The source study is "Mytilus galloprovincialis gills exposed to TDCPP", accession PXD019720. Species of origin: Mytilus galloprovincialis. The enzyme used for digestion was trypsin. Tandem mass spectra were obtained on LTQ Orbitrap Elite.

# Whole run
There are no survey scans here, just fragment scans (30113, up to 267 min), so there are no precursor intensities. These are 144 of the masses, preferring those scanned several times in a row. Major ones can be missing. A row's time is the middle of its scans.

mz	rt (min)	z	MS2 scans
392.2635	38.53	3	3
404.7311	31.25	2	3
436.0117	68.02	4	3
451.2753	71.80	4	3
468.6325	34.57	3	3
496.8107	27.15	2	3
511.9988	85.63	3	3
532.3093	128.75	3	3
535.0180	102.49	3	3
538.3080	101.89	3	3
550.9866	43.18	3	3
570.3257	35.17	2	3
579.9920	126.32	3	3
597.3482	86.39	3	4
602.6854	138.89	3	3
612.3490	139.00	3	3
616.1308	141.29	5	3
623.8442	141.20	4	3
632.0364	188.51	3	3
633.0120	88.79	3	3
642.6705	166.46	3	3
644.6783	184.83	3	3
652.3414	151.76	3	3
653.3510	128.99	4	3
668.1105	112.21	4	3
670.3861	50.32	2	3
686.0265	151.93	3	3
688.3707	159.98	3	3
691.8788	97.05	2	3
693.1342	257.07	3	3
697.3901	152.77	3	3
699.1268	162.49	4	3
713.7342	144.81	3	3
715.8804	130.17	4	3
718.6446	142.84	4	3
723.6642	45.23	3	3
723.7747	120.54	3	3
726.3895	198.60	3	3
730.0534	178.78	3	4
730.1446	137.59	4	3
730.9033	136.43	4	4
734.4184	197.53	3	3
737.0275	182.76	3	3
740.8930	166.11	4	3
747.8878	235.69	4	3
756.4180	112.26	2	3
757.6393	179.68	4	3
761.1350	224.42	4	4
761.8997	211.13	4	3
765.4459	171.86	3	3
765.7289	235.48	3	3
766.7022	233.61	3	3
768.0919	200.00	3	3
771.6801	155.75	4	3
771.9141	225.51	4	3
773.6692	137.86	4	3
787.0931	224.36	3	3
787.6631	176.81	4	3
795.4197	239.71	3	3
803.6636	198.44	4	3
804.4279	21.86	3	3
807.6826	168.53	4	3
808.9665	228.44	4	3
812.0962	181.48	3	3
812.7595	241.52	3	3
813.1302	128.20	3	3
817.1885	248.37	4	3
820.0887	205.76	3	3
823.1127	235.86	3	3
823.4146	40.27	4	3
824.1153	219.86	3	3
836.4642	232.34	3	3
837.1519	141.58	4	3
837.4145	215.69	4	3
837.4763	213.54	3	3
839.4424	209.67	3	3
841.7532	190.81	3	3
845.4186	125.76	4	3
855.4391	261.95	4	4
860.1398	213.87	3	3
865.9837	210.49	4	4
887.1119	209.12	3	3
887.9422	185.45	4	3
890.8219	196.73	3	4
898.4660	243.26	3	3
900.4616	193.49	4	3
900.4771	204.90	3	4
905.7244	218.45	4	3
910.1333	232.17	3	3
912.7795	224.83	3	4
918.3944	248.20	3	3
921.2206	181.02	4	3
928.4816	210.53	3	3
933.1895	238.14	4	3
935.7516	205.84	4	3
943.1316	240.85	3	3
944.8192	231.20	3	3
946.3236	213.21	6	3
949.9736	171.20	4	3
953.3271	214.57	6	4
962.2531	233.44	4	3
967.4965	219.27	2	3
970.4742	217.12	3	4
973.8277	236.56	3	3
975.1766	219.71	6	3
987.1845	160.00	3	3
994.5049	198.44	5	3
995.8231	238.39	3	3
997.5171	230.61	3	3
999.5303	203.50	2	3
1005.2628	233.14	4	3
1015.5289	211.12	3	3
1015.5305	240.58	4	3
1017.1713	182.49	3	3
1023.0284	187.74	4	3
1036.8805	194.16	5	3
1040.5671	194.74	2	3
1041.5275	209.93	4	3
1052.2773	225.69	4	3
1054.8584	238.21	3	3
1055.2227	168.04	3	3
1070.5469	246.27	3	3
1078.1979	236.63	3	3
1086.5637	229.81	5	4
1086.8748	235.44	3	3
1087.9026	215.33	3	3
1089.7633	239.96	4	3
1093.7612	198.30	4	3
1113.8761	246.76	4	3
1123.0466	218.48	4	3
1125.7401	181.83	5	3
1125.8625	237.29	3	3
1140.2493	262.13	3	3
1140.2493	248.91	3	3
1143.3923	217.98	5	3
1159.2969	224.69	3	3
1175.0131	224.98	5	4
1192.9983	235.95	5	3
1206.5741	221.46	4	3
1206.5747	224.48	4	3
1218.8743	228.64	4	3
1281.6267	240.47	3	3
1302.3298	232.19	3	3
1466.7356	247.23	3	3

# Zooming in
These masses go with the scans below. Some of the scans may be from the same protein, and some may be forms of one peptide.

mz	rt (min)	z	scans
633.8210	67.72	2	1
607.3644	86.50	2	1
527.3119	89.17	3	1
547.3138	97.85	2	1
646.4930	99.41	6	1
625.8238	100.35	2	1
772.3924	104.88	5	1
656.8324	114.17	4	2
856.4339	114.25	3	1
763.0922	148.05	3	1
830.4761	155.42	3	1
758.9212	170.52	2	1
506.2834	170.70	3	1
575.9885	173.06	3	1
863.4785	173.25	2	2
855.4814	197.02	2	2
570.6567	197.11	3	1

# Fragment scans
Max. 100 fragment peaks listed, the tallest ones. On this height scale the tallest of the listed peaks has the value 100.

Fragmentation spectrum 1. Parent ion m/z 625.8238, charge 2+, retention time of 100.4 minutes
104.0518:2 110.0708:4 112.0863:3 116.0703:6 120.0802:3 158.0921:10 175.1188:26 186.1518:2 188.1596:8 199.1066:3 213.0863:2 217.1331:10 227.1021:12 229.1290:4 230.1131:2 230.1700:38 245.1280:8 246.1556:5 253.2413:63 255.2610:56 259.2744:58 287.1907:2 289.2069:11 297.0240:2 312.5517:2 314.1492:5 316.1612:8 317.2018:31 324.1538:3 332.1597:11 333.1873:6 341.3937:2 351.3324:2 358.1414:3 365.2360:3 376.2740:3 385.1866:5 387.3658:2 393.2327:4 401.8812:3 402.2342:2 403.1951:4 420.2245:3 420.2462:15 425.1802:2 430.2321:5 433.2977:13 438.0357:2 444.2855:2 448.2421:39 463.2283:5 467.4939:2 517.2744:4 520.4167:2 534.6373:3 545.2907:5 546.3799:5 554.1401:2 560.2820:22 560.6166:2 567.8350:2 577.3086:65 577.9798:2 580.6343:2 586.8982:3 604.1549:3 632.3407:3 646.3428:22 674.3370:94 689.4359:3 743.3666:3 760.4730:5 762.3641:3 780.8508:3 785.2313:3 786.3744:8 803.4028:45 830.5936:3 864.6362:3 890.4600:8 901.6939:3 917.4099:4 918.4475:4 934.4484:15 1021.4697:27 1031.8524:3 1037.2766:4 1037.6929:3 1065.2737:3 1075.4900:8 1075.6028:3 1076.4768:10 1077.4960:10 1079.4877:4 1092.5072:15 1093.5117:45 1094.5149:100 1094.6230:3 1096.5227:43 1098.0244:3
Proposed sequence: (tmt)-SMPEPFSAR
Probability: 0.99
From: Tektin (MGAL_10B026084, A0A8B6GHQ1)
Fragment annotation: 104.0518 immonium M; 112.0863 immonium R-NH3; 120.0802 immonium F; 158.0921 y1-NH3; 175.1188 y1; 229.1290 y2-NH3; 230.1700 tag ion; 246.1556 y2; 289.2069 a1; 314.1492 internal PFS-H2O; 316.1612 y3-NH3; 317.2018 b1; 324.1538 internal PEP; 332.1597 internal PFS; 333.1873 y3; 358.1414 internal MPE; 403.1951 internal PFSA; 420.2462 a2; 430.2321 b2-H2O; 448.2421 b2; 463.2283 y4-NH3; 545.2907 b3; 560.2820 y5-NH3; 577.3086 y5; 646.3428 a4; 674.3370 b4; 786.3744 y7-NH3; 803.4028 y7; 917.4099 y8-NH3; 934.4484 y8

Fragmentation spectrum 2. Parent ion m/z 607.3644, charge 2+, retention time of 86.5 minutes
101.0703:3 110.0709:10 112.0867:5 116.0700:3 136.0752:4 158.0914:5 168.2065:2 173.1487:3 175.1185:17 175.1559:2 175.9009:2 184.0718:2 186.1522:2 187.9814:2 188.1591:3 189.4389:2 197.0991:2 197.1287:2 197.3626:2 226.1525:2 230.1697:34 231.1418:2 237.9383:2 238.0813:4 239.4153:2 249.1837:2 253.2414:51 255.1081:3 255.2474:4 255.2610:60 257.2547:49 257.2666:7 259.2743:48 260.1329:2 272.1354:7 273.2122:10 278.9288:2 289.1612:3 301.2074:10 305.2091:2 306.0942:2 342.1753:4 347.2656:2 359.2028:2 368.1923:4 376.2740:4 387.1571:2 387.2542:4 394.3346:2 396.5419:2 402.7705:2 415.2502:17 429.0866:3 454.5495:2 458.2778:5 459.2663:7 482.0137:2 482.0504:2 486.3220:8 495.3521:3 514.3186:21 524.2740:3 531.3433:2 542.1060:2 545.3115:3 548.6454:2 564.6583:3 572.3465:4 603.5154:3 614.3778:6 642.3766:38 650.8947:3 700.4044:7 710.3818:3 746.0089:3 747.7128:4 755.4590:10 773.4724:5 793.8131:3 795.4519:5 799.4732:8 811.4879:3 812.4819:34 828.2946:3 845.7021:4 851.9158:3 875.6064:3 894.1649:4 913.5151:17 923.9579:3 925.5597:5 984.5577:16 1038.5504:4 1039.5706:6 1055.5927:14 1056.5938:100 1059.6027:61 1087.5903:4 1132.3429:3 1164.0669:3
Proposed sequence: (tmt)-ANVQLGLNR
Probability: 0.99
From: Tektin (MGAL_10B026084, A0A8B6GHQ1)
Fragment annotation: 101.0703 immonium Q; 112.0867 immonium R-NH3; 158.0914 y1-NH3; 175.1185 y1; 230.1697 tag ion; 272.1354 y2-NH3; 273.2122 a1; 289.1612 y2; 301.2074 b1; 342.1753 internal NVQ; 387.2542 a2; 415.2502 b2; 459.2663 y4; 486.3220 a3; 514.3186 b3; 572.3465 y5; 614.3778 a4; 642.3766 b4; 700.4044 y6; 755.4590 b5; 795.4519 b6-NH3; 799.4732 y7; 812.4819 b6; 913.5151 y8; 925.5597 b7

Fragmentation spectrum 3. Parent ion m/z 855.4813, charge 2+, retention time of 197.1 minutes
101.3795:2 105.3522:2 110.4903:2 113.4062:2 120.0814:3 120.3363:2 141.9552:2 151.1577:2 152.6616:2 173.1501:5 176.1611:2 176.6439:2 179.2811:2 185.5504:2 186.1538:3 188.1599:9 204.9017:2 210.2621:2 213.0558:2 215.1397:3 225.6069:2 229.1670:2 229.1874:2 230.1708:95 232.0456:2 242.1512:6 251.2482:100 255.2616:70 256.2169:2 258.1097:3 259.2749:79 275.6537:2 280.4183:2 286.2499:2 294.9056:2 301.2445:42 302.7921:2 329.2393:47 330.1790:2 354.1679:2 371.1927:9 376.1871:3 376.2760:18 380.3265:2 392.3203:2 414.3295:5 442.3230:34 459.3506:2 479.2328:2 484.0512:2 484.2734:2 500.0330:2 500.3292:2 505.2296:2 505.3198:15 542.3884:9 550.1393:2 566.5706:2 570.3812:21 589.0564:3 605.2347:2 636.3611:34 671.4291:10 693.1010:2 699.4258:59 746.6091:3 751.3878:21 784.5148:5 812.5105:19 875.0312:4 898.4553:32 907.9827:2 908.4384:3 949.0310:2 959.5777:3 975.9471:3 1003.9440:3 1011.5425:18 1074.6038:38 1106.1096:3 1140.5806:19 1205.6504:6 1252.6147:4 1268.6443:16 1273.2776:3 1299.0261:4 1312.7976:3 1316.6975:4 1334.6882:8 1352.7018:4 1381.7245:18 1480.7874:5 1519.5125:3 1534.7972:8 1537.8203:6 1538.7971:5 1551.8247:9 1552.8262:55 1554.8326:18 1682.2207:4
Proposed sequence: (tmt)-VLQEIFDMEK(tmt)
Probability: 0.99
From: Tektin (MGAL_10B026084, A0A8B6GHQ1)
Fragment annotation: 120.0814 immonium F; 230.1708 tag ion; 242.1512 internal LQ; 258.1097 internal QE; 301.2445 a1; 329.2393 b1; 371.1927 internal LQE; 376.1871 internal IFD; 376.2760 y1; 414.3295 a2; 442.3230 b2; 505.2296 internal EIFD; 505.3198 y2; 542.3884 a3; 570.3812 b3; 636.3611 y3; 671.4291 a4; 699.4258 b4; 751.3878 y4; 784.5148 a5; 812.5105 b5; 898.4553 y5; 959.5777 b6; 1011.5425 y6; 1074.6038 b7; 1140.5806 y7; 1205.6504 b8; 1268.6443 y8; 1334.6882 b9; 1381.7245 y9

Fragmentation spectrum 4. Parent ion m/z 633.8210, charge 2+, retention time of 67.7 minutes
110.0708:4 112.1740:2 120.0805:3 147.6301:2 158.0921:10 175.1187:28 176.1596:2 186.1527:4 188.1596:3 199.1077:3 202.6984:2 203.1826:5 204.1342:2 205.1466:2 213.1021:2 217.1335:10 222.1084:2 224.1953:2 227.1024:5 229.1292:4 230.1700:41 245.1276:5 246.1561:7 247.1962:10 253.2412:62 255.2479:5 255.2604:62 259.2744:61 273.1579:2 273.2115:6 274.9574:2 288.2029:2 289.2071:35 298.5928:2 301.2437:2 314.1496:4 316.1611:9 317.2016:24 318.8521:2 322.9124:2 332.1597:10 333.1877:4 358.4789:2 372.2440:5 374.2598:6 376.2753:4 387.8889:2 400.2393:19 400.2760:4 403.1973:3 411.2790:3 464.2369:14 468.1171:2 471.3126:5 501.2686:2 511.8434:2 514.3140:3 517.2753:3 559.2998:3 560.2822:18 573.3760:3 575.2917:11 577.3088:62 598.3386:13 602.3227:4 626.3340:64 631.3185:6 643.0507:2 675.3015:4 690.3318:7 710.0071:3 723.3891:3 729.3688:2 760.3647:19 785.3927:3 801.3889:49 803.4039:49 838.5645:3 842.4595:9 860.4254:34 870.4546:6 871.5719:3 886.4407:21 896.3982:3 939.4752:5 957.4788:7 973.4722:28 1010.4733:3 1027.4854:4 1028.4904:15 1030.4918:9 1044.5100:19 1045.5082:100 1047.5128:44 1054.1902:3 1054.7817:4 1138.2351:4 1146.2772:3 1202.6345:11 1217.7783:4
Compared with scan 1, this peptide measures about 15.99 Da heavier. Shared peaks include scan 1's b1, y1, y2, y3, y5 and y7. Shifted by that mass: that scan's b2 to 464.2369, b4 to 690.3318.
Proposed sequence: (tmt)-SM(ox)PEPFSAR
Probability: 0.99
From: Tektin (MGAL_10B026084, A0A8B6GHQ1)
Fragment annotation: 120.0805 immonium F; 158.0921 y1-NH3; 175.1187 y1; 229.1292 y2-NH3; 230.1700 tag ion; 246.1561 y2; 289.2071 a1; 314.1496 internal PFS-H2O; 316.1611 y3-NH3; 317.2016 b1; 332.1597 internal PFS; 333.1877 y3; 400.2393 b2-CH4SO; 403.1973 internal PFSA; 464.2369 b2; 559.2998 y5-H2O; 560.2822 y5-NH3; 577.3088 y5; 626.3340 b4-CH4SO; 690.3318 b4; 723.3891 b5-CH4SO; 785.3927 y7-H2O; 803.4039 y7; 870.4546 b6-CH4SO; 886.4407 y8-CH4SO

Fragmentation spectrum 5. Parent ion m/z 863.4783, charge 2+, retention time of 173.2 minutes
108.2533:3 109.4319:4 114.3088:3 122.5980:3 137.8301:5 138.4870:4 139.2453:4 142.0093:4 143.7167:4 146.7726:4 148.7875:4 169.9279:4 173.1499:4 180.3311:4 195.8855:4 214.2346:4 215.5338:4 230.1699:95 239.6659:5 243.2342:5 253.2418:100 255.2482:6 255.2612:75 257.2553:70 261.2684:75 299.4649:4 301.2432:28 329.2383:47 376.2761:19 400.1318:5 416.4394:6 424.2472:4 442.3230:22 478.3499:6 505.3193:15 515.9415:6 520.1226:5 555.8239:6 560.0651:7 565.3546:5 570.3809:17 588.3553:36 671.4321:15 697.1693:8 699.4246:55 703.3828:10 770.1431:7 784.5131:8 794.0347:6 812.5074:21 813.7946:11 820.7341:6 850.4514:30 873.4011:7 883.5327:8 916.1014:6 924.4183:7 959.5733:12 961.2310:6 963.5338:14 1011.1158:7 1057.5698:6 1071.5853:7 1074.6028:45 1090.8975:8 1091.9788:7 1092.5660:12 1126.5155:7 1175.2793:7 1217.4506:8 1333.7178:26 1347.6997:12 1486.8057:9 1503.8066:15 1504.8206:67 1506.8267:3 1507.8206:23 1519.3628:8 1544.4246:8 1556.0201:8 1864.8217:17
Compared with scan 3, this peptide measures about 15.99 Da heavier. Recurring here: scan 3's b2, b3, b4, b5, b6, b7, y1 and y2.
Proposed sequence: (tmt)-VLQEIFDM(ox)EK(tmt)
Probability: 0.99
From: Tektin (MGAL_10B026084, A0A8B6GHQ1)
Fragment annotation: 230.1699 tag ion; 301.2432 a1; 329.2383 b1; 376.2761 y1; 442.3230 b2; 505.3193 y2; 570.3809 b3; 588.3553 y3-CH4SO; 671.4321 a4; 699.4246 b4; 703.3828 y4-CH4SO; 784.5131 a5; 812.5074 b5; 850.4514 y5-CH4SO; 959.5733 b6; 963.5338 y6-CH4SO; 1057.5698 b7-NH3; 1074.6028 b7; 1333.7178 y9-CH4SO

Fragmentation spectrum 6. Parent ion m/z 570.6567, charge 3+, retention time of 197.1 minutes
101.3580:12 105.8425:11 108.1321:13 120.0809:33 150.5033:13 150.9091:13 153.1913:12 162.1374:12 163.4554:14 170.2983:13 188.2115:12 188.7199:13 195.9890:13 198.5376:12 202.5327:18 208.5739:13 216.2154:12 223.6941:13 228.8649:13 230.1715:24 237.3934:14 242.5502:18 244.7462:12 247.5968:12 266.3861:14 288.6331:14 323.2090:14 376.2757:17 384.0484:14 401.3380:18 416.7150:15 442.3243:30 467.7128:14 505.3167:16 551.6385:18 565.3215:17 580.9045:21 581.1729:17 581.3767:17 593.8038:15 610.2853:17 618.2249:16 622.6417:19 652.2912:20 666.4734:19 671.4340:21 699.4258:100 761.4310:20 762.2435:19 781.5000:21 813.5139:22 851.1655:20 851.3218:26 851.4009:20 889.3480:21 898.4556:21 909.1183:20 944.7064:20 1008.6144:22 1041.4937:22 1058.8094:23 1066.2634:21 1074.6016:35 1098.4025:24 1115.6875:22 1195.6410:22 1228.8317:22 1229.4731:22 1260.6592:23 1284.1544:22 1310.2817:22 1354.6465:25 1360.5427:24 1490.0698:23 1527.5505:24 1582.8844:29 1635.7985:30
The same neutral mass as scan 3, in a different charge state and at about the same time. Recurring here: that scan's b2, b4, b7, y1, y2 and y5.
Proposed sequence: (tmt)-VLQEIFDMEK(tmt)
Probability: 0.98
From: Tektin (MGAL_10B026084, A0A8B6GHQ1)
Fragment annotation: 120.0809 immonium F; 230.1715 tag ion; 376.2757 y1; 442.3243 b2; 505.3167 y2; 671.4340 a4; 699.4258 b4; 898.4556 y5; 1074.6016 b7

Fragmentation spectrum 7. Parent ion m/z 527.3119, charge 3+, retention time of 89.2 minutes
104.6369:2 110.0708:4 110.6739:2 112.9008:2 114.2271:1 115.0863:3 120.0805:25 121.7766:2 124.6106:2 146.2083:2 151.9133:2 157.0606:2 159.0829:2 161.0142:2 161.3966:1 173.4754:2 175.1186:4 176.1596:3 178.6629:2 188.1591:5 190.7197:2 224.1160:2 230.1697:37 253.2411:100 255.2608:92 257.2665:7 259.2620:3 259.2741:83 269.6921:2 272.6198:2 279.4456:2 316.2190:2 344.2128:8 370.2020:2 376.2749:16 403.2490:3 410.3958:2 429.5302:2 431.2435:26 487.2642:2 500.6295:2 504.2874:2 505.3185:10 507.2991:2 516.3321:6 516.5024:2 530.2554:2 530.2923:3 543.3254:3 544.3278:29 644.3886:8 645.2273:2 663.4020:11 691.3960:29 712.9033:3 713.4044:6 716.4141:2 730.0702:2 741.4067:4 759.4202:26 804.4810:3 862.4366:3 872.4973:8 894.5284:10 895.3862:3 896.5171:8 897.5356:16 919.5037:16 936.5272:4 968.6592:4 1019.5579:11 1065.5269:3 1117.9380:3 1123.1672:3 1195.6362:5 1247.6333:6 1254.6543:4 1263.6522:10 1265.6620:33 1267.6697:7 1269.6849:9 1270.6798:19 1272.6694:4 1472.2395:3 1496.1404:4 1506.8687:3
Proposed sequence: (tmt)-NSLFIDREK(tmt)
Probability: 0.50
Runners-up: (tmt)-NSIFIDREK(tmt), 0.50
These differ only by I and L, which have the same mass.
From: Tektin (MGAL_10B026084, A0A8B6GHQ1)
Fragment annotation (first sequence): 120.0805 immonium F; 230.1697 tag ion; 316.2190 a1; 344.2128 b1; 376.2749 y1; 403.2490 a2; 431.2435 b2; 505.3185 y2; 516.3321 a3; 544.3278 b3; 644.3886 y3-NH3; 663.4020 a4; 691.3960 b4; 759.4202 y4-NH3; 804.4810 b5; 872.4973 y5-NH3; 919.5037 b6

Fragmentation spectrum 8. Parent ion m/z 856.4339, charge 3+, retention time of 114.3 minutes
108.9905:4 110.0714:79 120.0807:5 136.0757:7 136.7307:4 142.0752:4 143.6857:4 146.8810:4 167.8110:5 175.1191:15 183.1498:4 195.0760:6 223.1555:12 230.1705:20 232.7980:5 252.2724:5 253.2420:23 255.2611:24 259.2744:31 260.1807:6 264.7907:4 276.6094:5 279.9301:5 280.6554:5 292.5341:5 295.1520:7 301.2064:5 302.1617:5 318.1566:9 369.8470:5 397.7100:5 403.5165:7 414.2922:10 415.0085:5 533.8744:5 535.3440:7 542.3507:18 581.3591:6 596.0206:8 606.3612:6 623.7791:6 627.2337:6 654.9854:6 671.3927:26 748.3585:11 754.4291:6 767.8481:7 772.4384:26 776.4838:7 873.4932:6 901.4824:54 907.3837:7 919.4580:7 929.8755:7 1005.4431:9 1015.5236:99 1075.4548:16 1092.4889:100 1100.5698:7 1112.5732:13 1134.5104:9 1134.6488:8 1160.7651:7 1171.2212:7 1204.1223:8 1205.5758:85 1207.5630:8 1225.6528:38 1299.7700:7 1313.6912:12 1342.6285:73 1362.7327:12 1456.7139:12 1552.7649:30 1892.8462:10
Proposed sequence: (tmt)-ALQETENPLHISQEC(cam)LYHR
Probability: 0.99
From: Tektin (MGAL_10B026084, A0A8B6GHQ1)
Fragment annotation: 110.0714 immonium H; 136.0757 immonium Y; 175.1191 y1; 230.1705 tag ion; 295.1520 y2-NH3; 301.2064 b1; 414.2922 b2; 542.3507 b3; 671.3927 b4; 748.3585 y5; 754.4291 b5-H2O; 772.4384 b5; 873.4932 a6; 901.4824 b6; 1005.4431 y7; 1015.5236 b7; 1075.4548 y8-NH3; 1092.4889 y8; 1112.5732 b8; 1205.5758 y9; 1225.6528 b9; 1342.6285 y10; 1362.7327 b10; 1552.7649 y12

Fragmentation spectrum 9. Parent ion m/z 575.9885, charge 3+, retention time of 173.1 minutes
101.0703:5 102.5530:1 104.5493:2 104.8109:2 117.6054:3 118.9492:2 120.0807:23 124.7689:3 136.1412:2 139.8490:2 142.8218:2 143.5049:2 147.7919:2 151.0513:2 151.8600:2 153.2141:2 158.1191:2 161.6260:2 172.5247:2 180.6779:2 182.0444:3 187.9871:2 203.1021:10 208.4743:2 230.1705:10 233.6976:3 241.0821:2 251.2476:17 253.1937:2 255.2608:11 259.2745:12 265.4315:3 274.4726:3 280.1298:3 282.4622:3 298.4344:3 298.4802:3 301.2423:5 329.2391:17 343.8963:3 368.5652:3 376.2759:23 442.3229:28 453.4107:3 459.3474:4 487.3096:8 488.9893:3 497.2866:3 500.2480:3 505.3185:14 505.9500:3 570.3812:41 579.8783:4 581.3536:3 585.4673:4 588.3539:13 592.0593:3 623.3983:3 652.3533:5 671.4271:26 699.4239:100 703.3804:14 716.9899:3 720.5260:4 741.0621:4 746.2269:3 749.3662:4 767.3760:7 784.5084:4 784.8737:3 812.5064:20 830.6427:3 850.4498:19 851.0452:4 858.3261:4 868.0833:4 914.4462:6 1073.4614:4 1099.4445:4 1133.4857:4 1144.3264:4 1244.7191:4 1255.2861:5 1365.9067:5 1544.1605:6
Same neutral mass as scan 5, at another charge and at about the same time. The peaks in common include scan 5's b1, b2, b3, b4, b5, y1 and y2.
Proposed sequence: (tmt)-VLQEIFDM(ox)EK(tmt)
Probability: 0.99
From: Tektin (MGAL_10B026084, A0A8B6GHQ1)
Fragment annotation: 101.0703 immonium Q; 120.0807 immonium F; 230.1705 tag ion; 301.2423 a1; 329.2391 b1; 376.2759 y1; 442.3229 b2; 487.3096 y2-H2O; 505.3185 y2; 570.3812 b3; 588.3539 y3-CH4SO; 652.3533 y3; 671.4271 a4; 699.4239 b4; 703.3804 y4-CH4SO; 749.3662 y4-H2O; 767.3760 y4; 784.5084 a5; 812.5064 b5; 850.4498 y5-CH4SO; 914.4462 y5

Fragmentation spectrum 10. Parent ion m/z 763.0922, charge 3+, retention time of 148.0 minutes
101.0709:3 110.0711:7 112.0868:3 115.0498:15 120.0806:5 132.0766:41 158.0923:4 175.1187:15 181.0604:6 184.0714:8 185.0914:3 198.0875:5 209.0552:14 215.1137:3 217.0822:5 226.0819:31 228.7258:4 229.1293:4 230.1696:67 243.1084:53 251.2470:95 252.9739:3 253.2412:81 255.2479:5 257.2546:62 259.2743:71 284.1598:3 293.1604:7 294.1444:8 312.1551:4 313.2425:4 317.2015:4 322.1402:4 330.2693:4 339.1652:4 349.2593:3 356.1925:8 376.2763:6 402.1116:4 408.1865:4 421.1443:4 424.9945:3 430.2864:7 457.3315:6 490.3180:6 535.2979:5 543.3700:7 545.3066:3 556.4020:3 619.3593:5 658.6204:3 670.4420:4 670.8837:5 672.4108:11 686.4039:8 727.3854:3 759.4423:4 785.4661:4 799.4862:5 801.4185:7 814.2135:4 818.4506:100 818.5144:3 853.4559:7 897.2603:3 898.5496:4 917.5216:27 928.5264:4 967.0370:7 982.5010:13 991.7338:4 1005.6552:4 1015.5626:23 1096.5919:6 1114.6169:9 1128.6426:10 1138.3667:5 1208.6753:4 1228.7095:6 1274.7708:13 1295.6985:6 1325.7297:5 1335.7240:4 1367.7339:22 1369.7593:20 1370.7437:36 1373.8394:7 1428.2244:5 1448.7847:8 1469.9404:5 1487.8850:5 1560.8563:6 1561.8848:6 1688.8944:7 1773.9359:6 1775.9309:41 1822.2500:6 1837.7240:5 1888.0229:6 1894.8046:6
Proposed sequence: NQLSELDNVK(tmt)VPSVFAAAR
Probability: 0.99
From: Tektin (MGAL_10B026084, A0A8B6GHQ1)
Fragment annotation: 101.0709 immonium Q; 112.0868 immonium R-NH3; 120.0806 immonium F; 158.0923 y1-NH3; 175.1187 y1; 215.1137 a2; 226.0819 b2-NH3; 229.1293 y2-NH3; 230.1696 tag ion; 243.1084 b2; 284.1598 internal VPS; 339.1652 b3-NH3; 356.1925 b3; 535.2979 y5; 556.4020 internal VK(tmt)V; 670.4420 internal NVK(tmt)V; 686.4039 internal DNVK(tmt); 801.4185 y8-NH3; 818.4506 y8; 917.5216 y9; 1274.7708 y10; 1370.7437 b10; 1373.8394 y11; 1487.8850 y12

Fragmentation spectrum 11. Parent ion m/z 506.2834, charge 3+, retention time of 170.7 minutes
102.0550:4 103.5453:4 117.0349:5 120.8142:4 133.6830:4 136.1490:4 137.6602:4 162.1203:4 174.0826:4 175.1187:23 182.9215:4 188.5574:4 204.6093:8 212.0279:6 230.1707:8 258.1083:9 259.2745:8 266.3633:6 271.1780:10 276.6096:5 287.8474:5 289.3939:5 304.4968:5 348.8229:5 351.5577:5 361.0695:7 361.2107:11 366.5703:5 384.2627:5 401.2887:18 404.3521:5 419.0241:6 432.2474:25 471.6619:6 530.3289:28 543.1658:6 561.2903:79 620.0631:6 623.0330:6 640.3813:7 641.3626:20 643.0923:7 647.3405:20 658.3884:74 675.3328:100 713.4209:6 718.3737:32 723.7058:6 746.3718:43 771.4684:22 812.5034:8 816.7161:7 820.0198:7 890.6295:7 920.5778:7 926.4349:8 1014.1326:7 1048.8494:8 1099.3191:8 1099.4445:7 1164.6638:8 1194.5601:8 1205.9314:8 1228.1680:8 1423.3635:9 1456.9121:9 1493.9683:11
Proposed sequence: (tmt)-MAENALQELLR
Probability: 0.99
From: Tektin (MGAL_10B026084, A0A8B6GHQ1)
Fragment annotation: 102.0550 immonium E; 175.1187 y1; 230.1707 tag ion; 258.1083 internal QE; 271.1780 y2-NH3; 361.2107 b1; 384.2627 y3-NH3; 401.2887 y3; 432.2474 b2; 530.3289 y4; 561.2903 b3; 640.3813 y5-H2O; 641.3626 y5-NH3; 647.3405 a4; 658.3884 y5; 675.3328 b4; 718.3737 a5; 746.3718 b5; 771.4684 y6

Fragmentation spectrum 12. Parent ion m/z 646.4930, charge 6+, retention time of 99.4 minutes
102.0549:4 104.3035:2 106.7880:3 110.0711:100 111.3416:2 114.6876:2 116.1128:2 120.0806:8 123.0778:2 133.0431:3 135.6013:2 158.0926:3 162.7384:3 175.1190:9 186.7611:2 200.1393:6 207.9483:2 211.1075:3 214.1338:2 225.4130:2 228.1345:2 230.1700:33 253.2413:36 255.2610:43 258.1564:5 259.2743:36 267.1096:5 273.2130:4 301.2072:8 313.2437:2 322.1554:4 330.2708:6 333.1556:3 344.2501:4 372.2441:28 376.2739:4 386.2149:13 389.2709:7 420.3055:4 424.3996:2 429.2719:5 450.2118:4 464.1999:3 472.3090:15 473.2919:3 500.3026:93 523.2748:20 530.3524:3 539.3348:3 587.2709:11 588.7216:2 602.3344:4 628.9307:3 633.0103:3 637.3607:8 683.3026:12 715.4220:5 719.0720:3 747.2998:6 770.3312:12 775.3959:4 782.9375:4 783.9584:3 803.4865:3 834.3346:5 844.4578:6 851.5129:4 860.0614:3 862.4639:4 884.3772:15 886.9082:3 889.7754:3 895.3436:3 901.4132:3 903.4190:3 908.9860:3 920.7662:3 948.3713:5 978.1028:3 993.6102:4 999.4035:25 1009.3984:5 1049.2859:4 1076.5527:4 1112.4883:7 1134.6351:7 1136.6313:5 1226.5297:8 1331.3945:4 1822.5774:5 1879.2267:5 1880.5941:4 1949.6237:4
Proposed sequence: (tmt)-AAQHELEK(tmt)DEGDK(tmt)FNALNLDNSC(cam)HQM(ox)R
Probability: 0.90
From: Tektin (MGAL_10B026084, A0A8B6GHQ1)
Fragment annotation: 102.0549 immonium E; 110.0711 immonium H; 120.0806 immonium F; 133.0431 immonium C(cam); 158.0926 y1-NH3; 175.1190 y1; 200.1393 internal LN-CO; 228.1345 internal LN; 230.1700 tag ion; 258.1564 y2-CH4SO; 267.1096 internal HE; 273.2130 a1; 301.2072 b1; 322.1554 y2; 333.1556 internal FNA; 344.2501 a2; 372.2441 b2; 386.2149 y3-CH4SO; 450.2118 y3; 472.3090 a3; 473.2919 internal K(tmt)D; 500.3026 b3; 523.2748 y4-CH4SO; 587.2709 y4; 602.3344 internal EK(tmt)D; 637.3607 b4; 683.3026 y5-CH4SO; 715.4220 internal LEK(tmt)D; 747.2998 y5; 770.3312 y6-CH4SO; 834.3346 y6; 862.4639 b6-NH3; 884.3772 y7-CH4SO; 948.3713 y7; 999.4035 y8-CH4SO; 1112.4883 y9-CH4SO; 1226.5297 y10-CH4SO

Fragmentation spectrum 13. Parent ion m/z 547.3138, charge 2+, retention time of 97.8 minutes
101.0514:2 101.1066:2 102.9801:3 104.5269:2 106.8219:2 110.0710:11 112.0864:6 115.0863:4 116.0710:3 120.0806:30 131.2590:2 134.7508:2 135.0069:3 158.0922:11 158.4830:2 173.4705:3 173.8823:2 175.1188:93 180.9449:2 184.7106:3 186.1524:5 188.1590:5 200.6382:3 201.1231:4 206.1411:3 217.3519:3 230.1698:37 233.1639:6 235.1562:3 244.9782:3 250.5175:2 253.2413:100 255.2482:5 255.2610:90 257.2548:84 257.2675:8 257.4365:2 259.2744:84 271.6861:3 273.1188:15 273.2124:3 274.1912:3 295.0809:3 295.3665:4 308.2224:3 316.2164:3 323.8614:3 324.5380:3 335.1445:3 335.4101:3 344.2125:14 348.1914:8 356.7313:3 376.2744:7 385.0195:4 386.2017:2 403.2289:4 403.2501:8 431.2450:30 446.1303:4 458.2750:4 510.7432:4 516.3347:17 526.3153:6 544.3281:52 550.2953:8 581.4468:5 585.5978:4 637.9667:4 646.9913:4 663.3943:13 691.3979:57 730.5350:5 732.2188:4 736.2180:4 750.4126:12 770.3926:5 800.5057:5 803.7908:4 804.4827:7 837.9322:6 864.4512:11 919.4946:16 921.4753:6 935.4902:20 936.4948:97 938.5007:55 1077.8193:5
Proposed sequence: (tmt)-NSLFIDR
Probability: 0.50
Runners-up: (tmt)-NSIFIDR, 0.50
These differ only by I and L, which have the same mass.
From: Tektin (MGAL_10B026084, A0A8B6GHQ1)
Fragment annotation (first sequence): 112.0864 immonium R-NH3; 120.0806 immonium F; 158.0922 y1-NH3; 175.1188 y1; 230.1698 tag ion; 273.1188 y2-NH3; 316.2164 a1; 344.2125 b1; 348.1914 internal SLF; 386.2017 y3-NH3; 403.2289 y3; 403.2501 a2; 431.2450 b2; 516.3347 a3; 526.3153 b3-H2O; 544.3281 b3; 550.2953 y4; 691.3979 b4; 750.4126 y6; 804.4827 b5

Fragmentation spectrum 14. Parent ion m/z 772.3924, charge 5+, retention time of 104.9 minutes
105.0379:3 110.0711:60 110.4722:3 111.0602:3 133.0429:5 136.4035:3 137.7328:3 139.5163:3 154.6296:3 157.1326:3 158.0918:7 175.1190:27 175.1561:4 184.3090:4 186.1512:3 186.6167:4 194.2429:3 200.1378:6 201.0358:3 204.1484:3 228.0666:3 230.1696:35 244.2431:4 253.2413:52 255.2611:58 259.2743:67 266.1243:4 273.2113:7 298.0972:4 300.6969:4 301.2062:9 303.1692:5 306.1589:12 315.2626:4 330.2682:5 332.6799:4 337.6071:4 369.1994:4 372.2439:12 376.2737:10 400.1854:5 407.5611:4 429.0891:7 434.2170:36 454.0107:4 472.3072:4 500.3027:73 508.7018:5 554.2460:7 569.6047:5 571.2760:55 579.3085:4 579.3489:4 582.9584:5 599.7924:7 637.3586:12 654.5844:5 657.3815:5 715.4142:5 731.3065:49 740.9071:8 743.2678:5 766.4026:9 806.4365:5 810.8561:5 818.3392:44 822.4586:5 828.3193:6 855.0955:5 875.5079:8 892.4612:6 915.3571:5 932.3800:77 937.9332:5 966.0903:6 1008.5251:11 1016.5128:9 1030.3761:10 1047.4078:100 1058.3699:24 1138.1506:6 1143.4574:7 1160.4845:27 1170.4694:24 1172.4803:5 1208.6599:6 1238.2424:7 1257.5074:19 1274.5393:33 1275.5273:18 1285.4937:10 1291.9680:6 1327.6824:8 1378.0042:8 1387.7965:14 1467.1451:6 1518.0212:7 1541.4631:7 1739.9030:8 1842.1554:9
Relative to scan 12, this peptide measures about 15.99 Da lighter. The peaks in common include that scan's b1, b2, b3, b4 and y1. Shifted by that mass: scan 12's y2 to 306.1589, y3 to 434.2170, y4 to 571.2760, y5 to 731.3065, y6 to 818.3392.
Proposed sequence: (tmt)-AAQHELEK(tmt)DEGDK(tmt)FNALNLDNSC(cam)HQMR
Probability: 0.99
From: Tektin (MGAL_10B026084, A0A8B6GHQ1)
Fragment annotation: 110.0711 immonium H; 133.0429 immonium C(cam); 158.0918 y1-NH3; 175.1190 y1; 230.1696 tag ion; 266.1243 internal QH; 273.2113 a1; 298.0972 internal C(cam)H; 301.2062 b1; 306.1589 y2; 372.2439 b2; 434.2170 y3; 472.3072 a3; 500.3027 b3; 554.2460 y4-NH3; 571.2760 y4; 637.3586 b4; 715.4142 internal LEK(tmt)D; 731.3065 y5; 740.9071 b9++; 766.4026 b5; 818.3392 y6; 915.3571 y7-NH3; 932.3800 y7; 1008.5251 b7; 1030.3761 y8-NH3; 1047.4078 y8; 1143.4574 y9-NH3; 1160.4845 y9; 1257.5074 y10-NH3; 1274.5393 y10

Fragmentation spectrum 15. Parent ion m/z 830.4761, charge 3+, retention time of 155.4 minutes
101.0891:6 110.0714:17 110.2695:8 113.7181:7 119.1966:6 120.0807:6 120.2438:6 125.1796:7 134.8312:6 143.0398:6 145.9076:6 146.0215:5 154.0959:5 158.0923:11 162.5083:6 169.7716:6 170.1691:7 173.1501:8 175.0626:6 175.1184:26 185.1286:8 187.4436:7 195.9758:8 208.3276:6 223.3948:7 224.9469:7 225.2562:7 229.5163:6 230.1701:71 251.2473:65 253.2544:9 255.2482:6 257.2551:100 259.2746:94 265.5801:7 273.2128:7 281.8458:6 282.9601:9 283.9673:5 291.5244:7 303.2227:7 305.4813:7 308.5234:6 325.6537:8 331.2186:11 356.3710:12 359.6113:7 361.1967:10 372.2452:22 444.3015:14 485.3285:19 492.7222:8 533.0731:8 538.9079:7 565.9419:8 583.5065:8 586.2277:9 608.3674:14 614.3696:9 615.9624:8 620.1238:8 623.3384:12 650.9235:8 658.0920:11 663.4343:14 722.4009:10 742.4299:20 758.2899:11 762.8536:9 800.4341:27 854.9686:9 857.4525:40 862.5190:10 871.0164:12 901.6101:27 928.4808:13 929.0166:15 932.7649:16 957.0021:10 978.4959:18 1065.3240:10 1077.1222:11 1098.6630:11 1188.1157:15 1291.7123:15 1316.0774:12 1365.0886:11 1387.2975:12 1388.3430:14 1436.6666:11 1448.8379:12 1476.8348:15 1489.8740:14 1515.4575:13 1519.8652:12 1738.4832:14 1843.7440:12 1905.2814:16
Proposed sequence: (tmt)-AALEQDLAIK(tmt)NNSIFIDR
Probability: 0.99
From: Tektin (MGAL_10B026084, A0A8B6GHQ1)
Fragment annotation: 120.0807 immonium F; 158.0923 y1-NH3; 175.1184 y1; 230.1701 tag ion; 273.2128 a1; 372.2452 b2; 485.3285 b3; 614.3696 b4; 742.4299 b5; 857.4525 b6; 978.4959 y8; 1448.8379 y10; 1519.8652 y11

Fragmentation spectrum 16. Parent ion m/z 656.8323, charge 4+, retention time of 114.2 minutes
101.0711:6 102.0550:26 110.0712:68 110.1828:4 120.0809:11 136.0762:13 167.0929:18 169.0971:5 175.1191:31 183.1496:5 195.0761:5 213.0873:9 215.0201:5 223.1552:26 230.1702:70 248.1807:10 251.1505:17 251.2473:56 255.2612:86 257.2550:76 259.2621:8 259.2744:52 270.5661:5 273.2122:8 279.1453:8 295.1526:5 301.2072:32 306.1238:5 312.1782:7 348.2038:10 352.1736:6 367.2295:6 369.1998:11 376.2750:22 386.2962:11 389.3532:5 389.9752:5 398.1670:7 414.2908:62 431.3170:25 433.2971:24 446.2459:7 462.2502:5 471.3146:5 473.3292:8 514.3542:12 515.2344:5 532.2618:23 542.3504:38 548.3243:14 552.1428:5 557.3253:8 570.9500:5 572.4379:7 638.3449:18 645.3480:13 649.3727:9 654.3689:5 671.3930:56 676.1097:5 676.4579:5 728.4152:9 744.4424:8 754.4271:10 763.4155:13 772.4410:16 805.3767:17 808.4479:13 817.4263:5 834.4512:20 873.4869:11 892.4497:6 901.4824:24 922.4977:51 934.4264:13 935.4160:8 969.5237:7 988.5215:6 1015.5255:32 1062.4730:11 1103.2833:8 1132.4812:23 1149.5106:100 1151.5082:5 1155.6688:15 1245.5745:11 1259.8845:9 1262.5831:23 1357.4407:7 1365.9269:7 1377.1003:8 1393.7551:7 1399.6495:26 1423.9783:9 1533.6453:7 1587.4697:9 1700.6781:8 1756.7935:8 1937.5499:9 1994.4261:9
Compared with scan 8, this peptide measures about 57.02 Da heavier. Shared peaks include scan 8's b1, b2, b3, b4, b5, b6, b7 and y1. Shifted by that mass: scan 8's y5 to 805.3767, y7 to 1062.4730, y8 to 1149.5106, y9 to 1262.5831, y10 to 1399.6495.
Proposed sequence: (tmt)-ALQETENPLHISQEC(cam)LYH(cam)R
Probability: 0.75
From: Tektin (MGAL_10B026084, A0A8B6GHQ1), if the peptide is right
Fragment annotation: 101.0711 immonium Q; 102.0550 immonium E; 110.0712 immonium H; 136.0762 immonium Y; 175.1191 y1; 223.1552 internal LH-CO; 230.1702 tag ion; 251.1505 internal LH; 273.2122 a1; 301.2072 b1; 348.2038 internal PLH; 352.1736 y2-NH3; 369.1998 y2; 386.2962 a2; 414.2908 b2; 514.3542 a3; 515.2344 y3-NH3; 532.2618 y3; 542.3504 b3; 645.3480 y4; 654.3689 b4-NH3; 671.3930 b4; 744.4424 a5; 754.4271 b5-H2O; 772.4410 b5; 805.3767 y5; 873.4869 a6; 901.4824 b6; 934.4264 y6; 1015.5255 b7; 1062.4730 y7; 1132.4812 y8-NH3; 1149.5106 y8; 1245.5745 y9-NH3; 1262.5831 y9; 1399.6495 y10

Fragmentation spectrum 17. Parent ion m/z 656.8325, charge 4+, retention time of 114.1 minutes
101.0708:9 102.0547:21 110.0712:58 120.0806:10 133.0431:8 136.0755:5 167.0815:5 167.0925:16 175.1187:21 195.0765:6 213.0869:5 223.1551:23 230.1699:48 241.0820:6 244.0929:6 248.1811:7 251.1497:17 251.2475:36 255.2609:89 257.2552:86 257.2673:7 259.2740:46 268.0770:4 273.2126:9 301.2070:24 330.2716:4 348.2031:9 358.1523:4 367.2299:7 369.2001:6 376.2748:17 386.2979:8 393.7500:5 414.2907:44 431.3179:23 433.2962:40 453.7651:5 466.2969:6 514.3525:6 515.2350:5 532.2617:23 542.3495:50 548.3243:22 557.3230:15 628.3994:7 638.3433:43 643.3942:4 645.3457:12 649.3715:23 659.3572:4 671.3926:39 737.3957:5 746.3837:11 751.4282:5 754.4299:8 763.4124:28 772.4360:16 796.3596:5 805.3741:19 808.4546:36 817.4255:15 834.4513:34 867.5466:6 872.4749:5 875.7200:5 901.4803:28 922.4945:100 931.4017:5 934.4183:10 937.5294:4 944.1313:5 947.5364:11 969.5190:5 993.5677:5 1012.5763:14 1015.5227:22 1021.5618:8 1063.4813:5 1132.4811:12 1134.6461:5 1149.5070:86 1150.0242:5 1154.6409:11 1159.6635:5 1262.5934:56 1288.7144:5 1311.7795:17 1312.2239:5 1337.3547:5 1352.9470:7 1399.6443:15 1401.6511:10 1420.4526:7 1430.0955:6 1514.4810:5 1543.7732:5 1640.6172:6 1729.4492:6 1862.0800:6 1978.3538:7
Against scan 8, this peptide measures about 57.02 Da heavier. The peaks in common include scan 8's b1, b2, b3, b4, b5, b6, b7 and y1. Shifted by that mass: that scan's y5 to 805.3741, y8 to 1149.5070, y9 to 1262.5934, y10 to 1399.6443.
Proposed sequence: (tmt)-ALQETENPLHISQEC(cam)LYH(cam)R
Probability: 0.90
From: Tektin (MGAL_10B026084, A0A8B6GHQ1)
Fragment annotation: 101.0708 immonium Q; 102.0547 immonium E; 110.0712 immonium H; 133.0431 immonium C(cam); 136.0755 immonium Y; 175.1187 y1; 230.1699 tag ion; 273.2126 a1; 301.2070 b1; 348.2031 internal PLH; 369.2001 y2; 386.2979 a2; 414.2907 b2; 514.3525 a3; 515.2350 y3-NH3; 532.2617 y3; 542.3495 b3; 643.3942 a4; 645.3457 y4; 671.3926 b4; 754.4299 b5-H2O; 772.4360 b5; 805.3741 y5; 901.4803 b6; 934.4183 y6; 1015.5227 b7; 1132.4811 y8-NH3; 1149.5070 y8; 1262.5934 y9; 1399.6443 y10

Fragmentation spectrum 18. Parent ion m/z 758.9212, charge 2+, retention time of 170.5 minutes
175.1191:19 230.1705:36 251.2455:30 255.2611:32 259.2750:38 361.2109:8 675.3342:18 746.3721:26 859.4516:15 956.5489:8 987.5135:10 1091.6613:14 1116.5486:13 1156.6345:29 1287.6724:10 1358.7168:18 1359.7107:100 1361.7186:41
The same neutral mass as scan 11, at another charge and at about the same time. The peaks in common include scan 11's b1, b4, b5 and y1.
Proposed sequence: (tmt)-MAENALQELLR
Probability: 0.99
From: Tektin (MGAL_10B026084, A0A8B6GHQ1)
Fragment annotation: 175.1191 y1; 230.1705 tag ion; 361.2109 b1; 675.3342 b4; 746.3721 b5; 859.4516 b6; 956.5489 y8; 987.5135 b7; 1116.5486 b8; 1156.6345 y10

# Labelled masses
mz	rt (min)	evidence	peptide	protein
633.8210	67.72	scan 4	(tmt)-SM(ox)PEPFSAR	Tektin (A0A8B6GHQ1)
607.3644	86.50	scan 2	(tmt)-ANVQLGLNR	Tektin (A0A8B6GHQ1)
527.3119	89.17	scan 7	(tmt)-NSLFIDREK(tmt) (I or L uncertain)	Tektin (A0A8B6GHQ1)
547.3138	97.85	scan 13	(tmt)-NSLFIDR (I or L uncertain)	Tektin (A0A8B6GHQ1)
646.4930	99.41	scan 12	(tmt)-AAQHELEK(tmt)DEGDK(tmt)FNALNLDNSC(cam)HQM(ox)R	Tektin (A0A8B6GHQ1)
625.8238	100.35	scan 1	(tmt)-SMPEPFSAR	Tektin (A0A8B6GHQ1)
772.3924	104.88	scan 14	(tmt)-AAQHELEK(tmt)DEGDK(tmt)FNALNLDNSC(cam)HQMR	Tektin (A0A8B6GHQ1)
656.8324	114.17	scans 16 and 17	(tmt)-ALQETENPLHISQEC(cam)LYH(cam)R	Tektin (A0A8B6GHQ1)
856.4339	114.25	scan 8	(tmt)-ALQETENPLHISQEC(cam)LYHR	Tektin (A0A8B6GHQ1)
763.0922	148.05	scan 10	NQLSELDNVK(tmt)VPSVFAAAR	Tektin (A0A8B6GHQ1)
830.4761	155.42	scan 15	(tmt)-AALEQDLAIK(tmt)NNSIFIDR	Tektin (A0A8B6GHQ1)
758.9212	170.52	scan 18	(tmt)-MAENALQELLR	Tektin (A0A8B6GHQ1)
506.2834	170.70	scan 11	(tmt)-MAENALQELLR	Tektin (A0A8B6GHQ1)
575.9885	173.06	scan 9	(tmt)-VLQEIFDM(ox)EK(tmt)	Tektin (A0A8B6GHQ1)
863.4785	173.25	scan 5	(tmt)-VLQEIFDM(ox)EK(tmt)	Tektin (A0A8B6GHQ1)
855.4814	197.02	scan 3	(tmt)-VLQEIFDMEK(tmt)	Tektin (A0A8B6GHQ1)
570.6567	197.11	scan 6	(tmt)-VLQEIFDMEK(tmt)	Tektin (A0A8B6GHQ1)

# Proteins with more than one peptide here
- Scans 1, 2, 3, 4, 5, 6, 7, 8, 9, 10, 11, 12, 13, 14, 15, 17 and 18: 10 peptides of Tektin (MGAL_10B026084, A0A8B6GHQ1). These scans cover residues 112-139, 236-254, 292-327, 420-429, 492-502 and 505-524 of its 541 residues. Scan 16 may belong here too.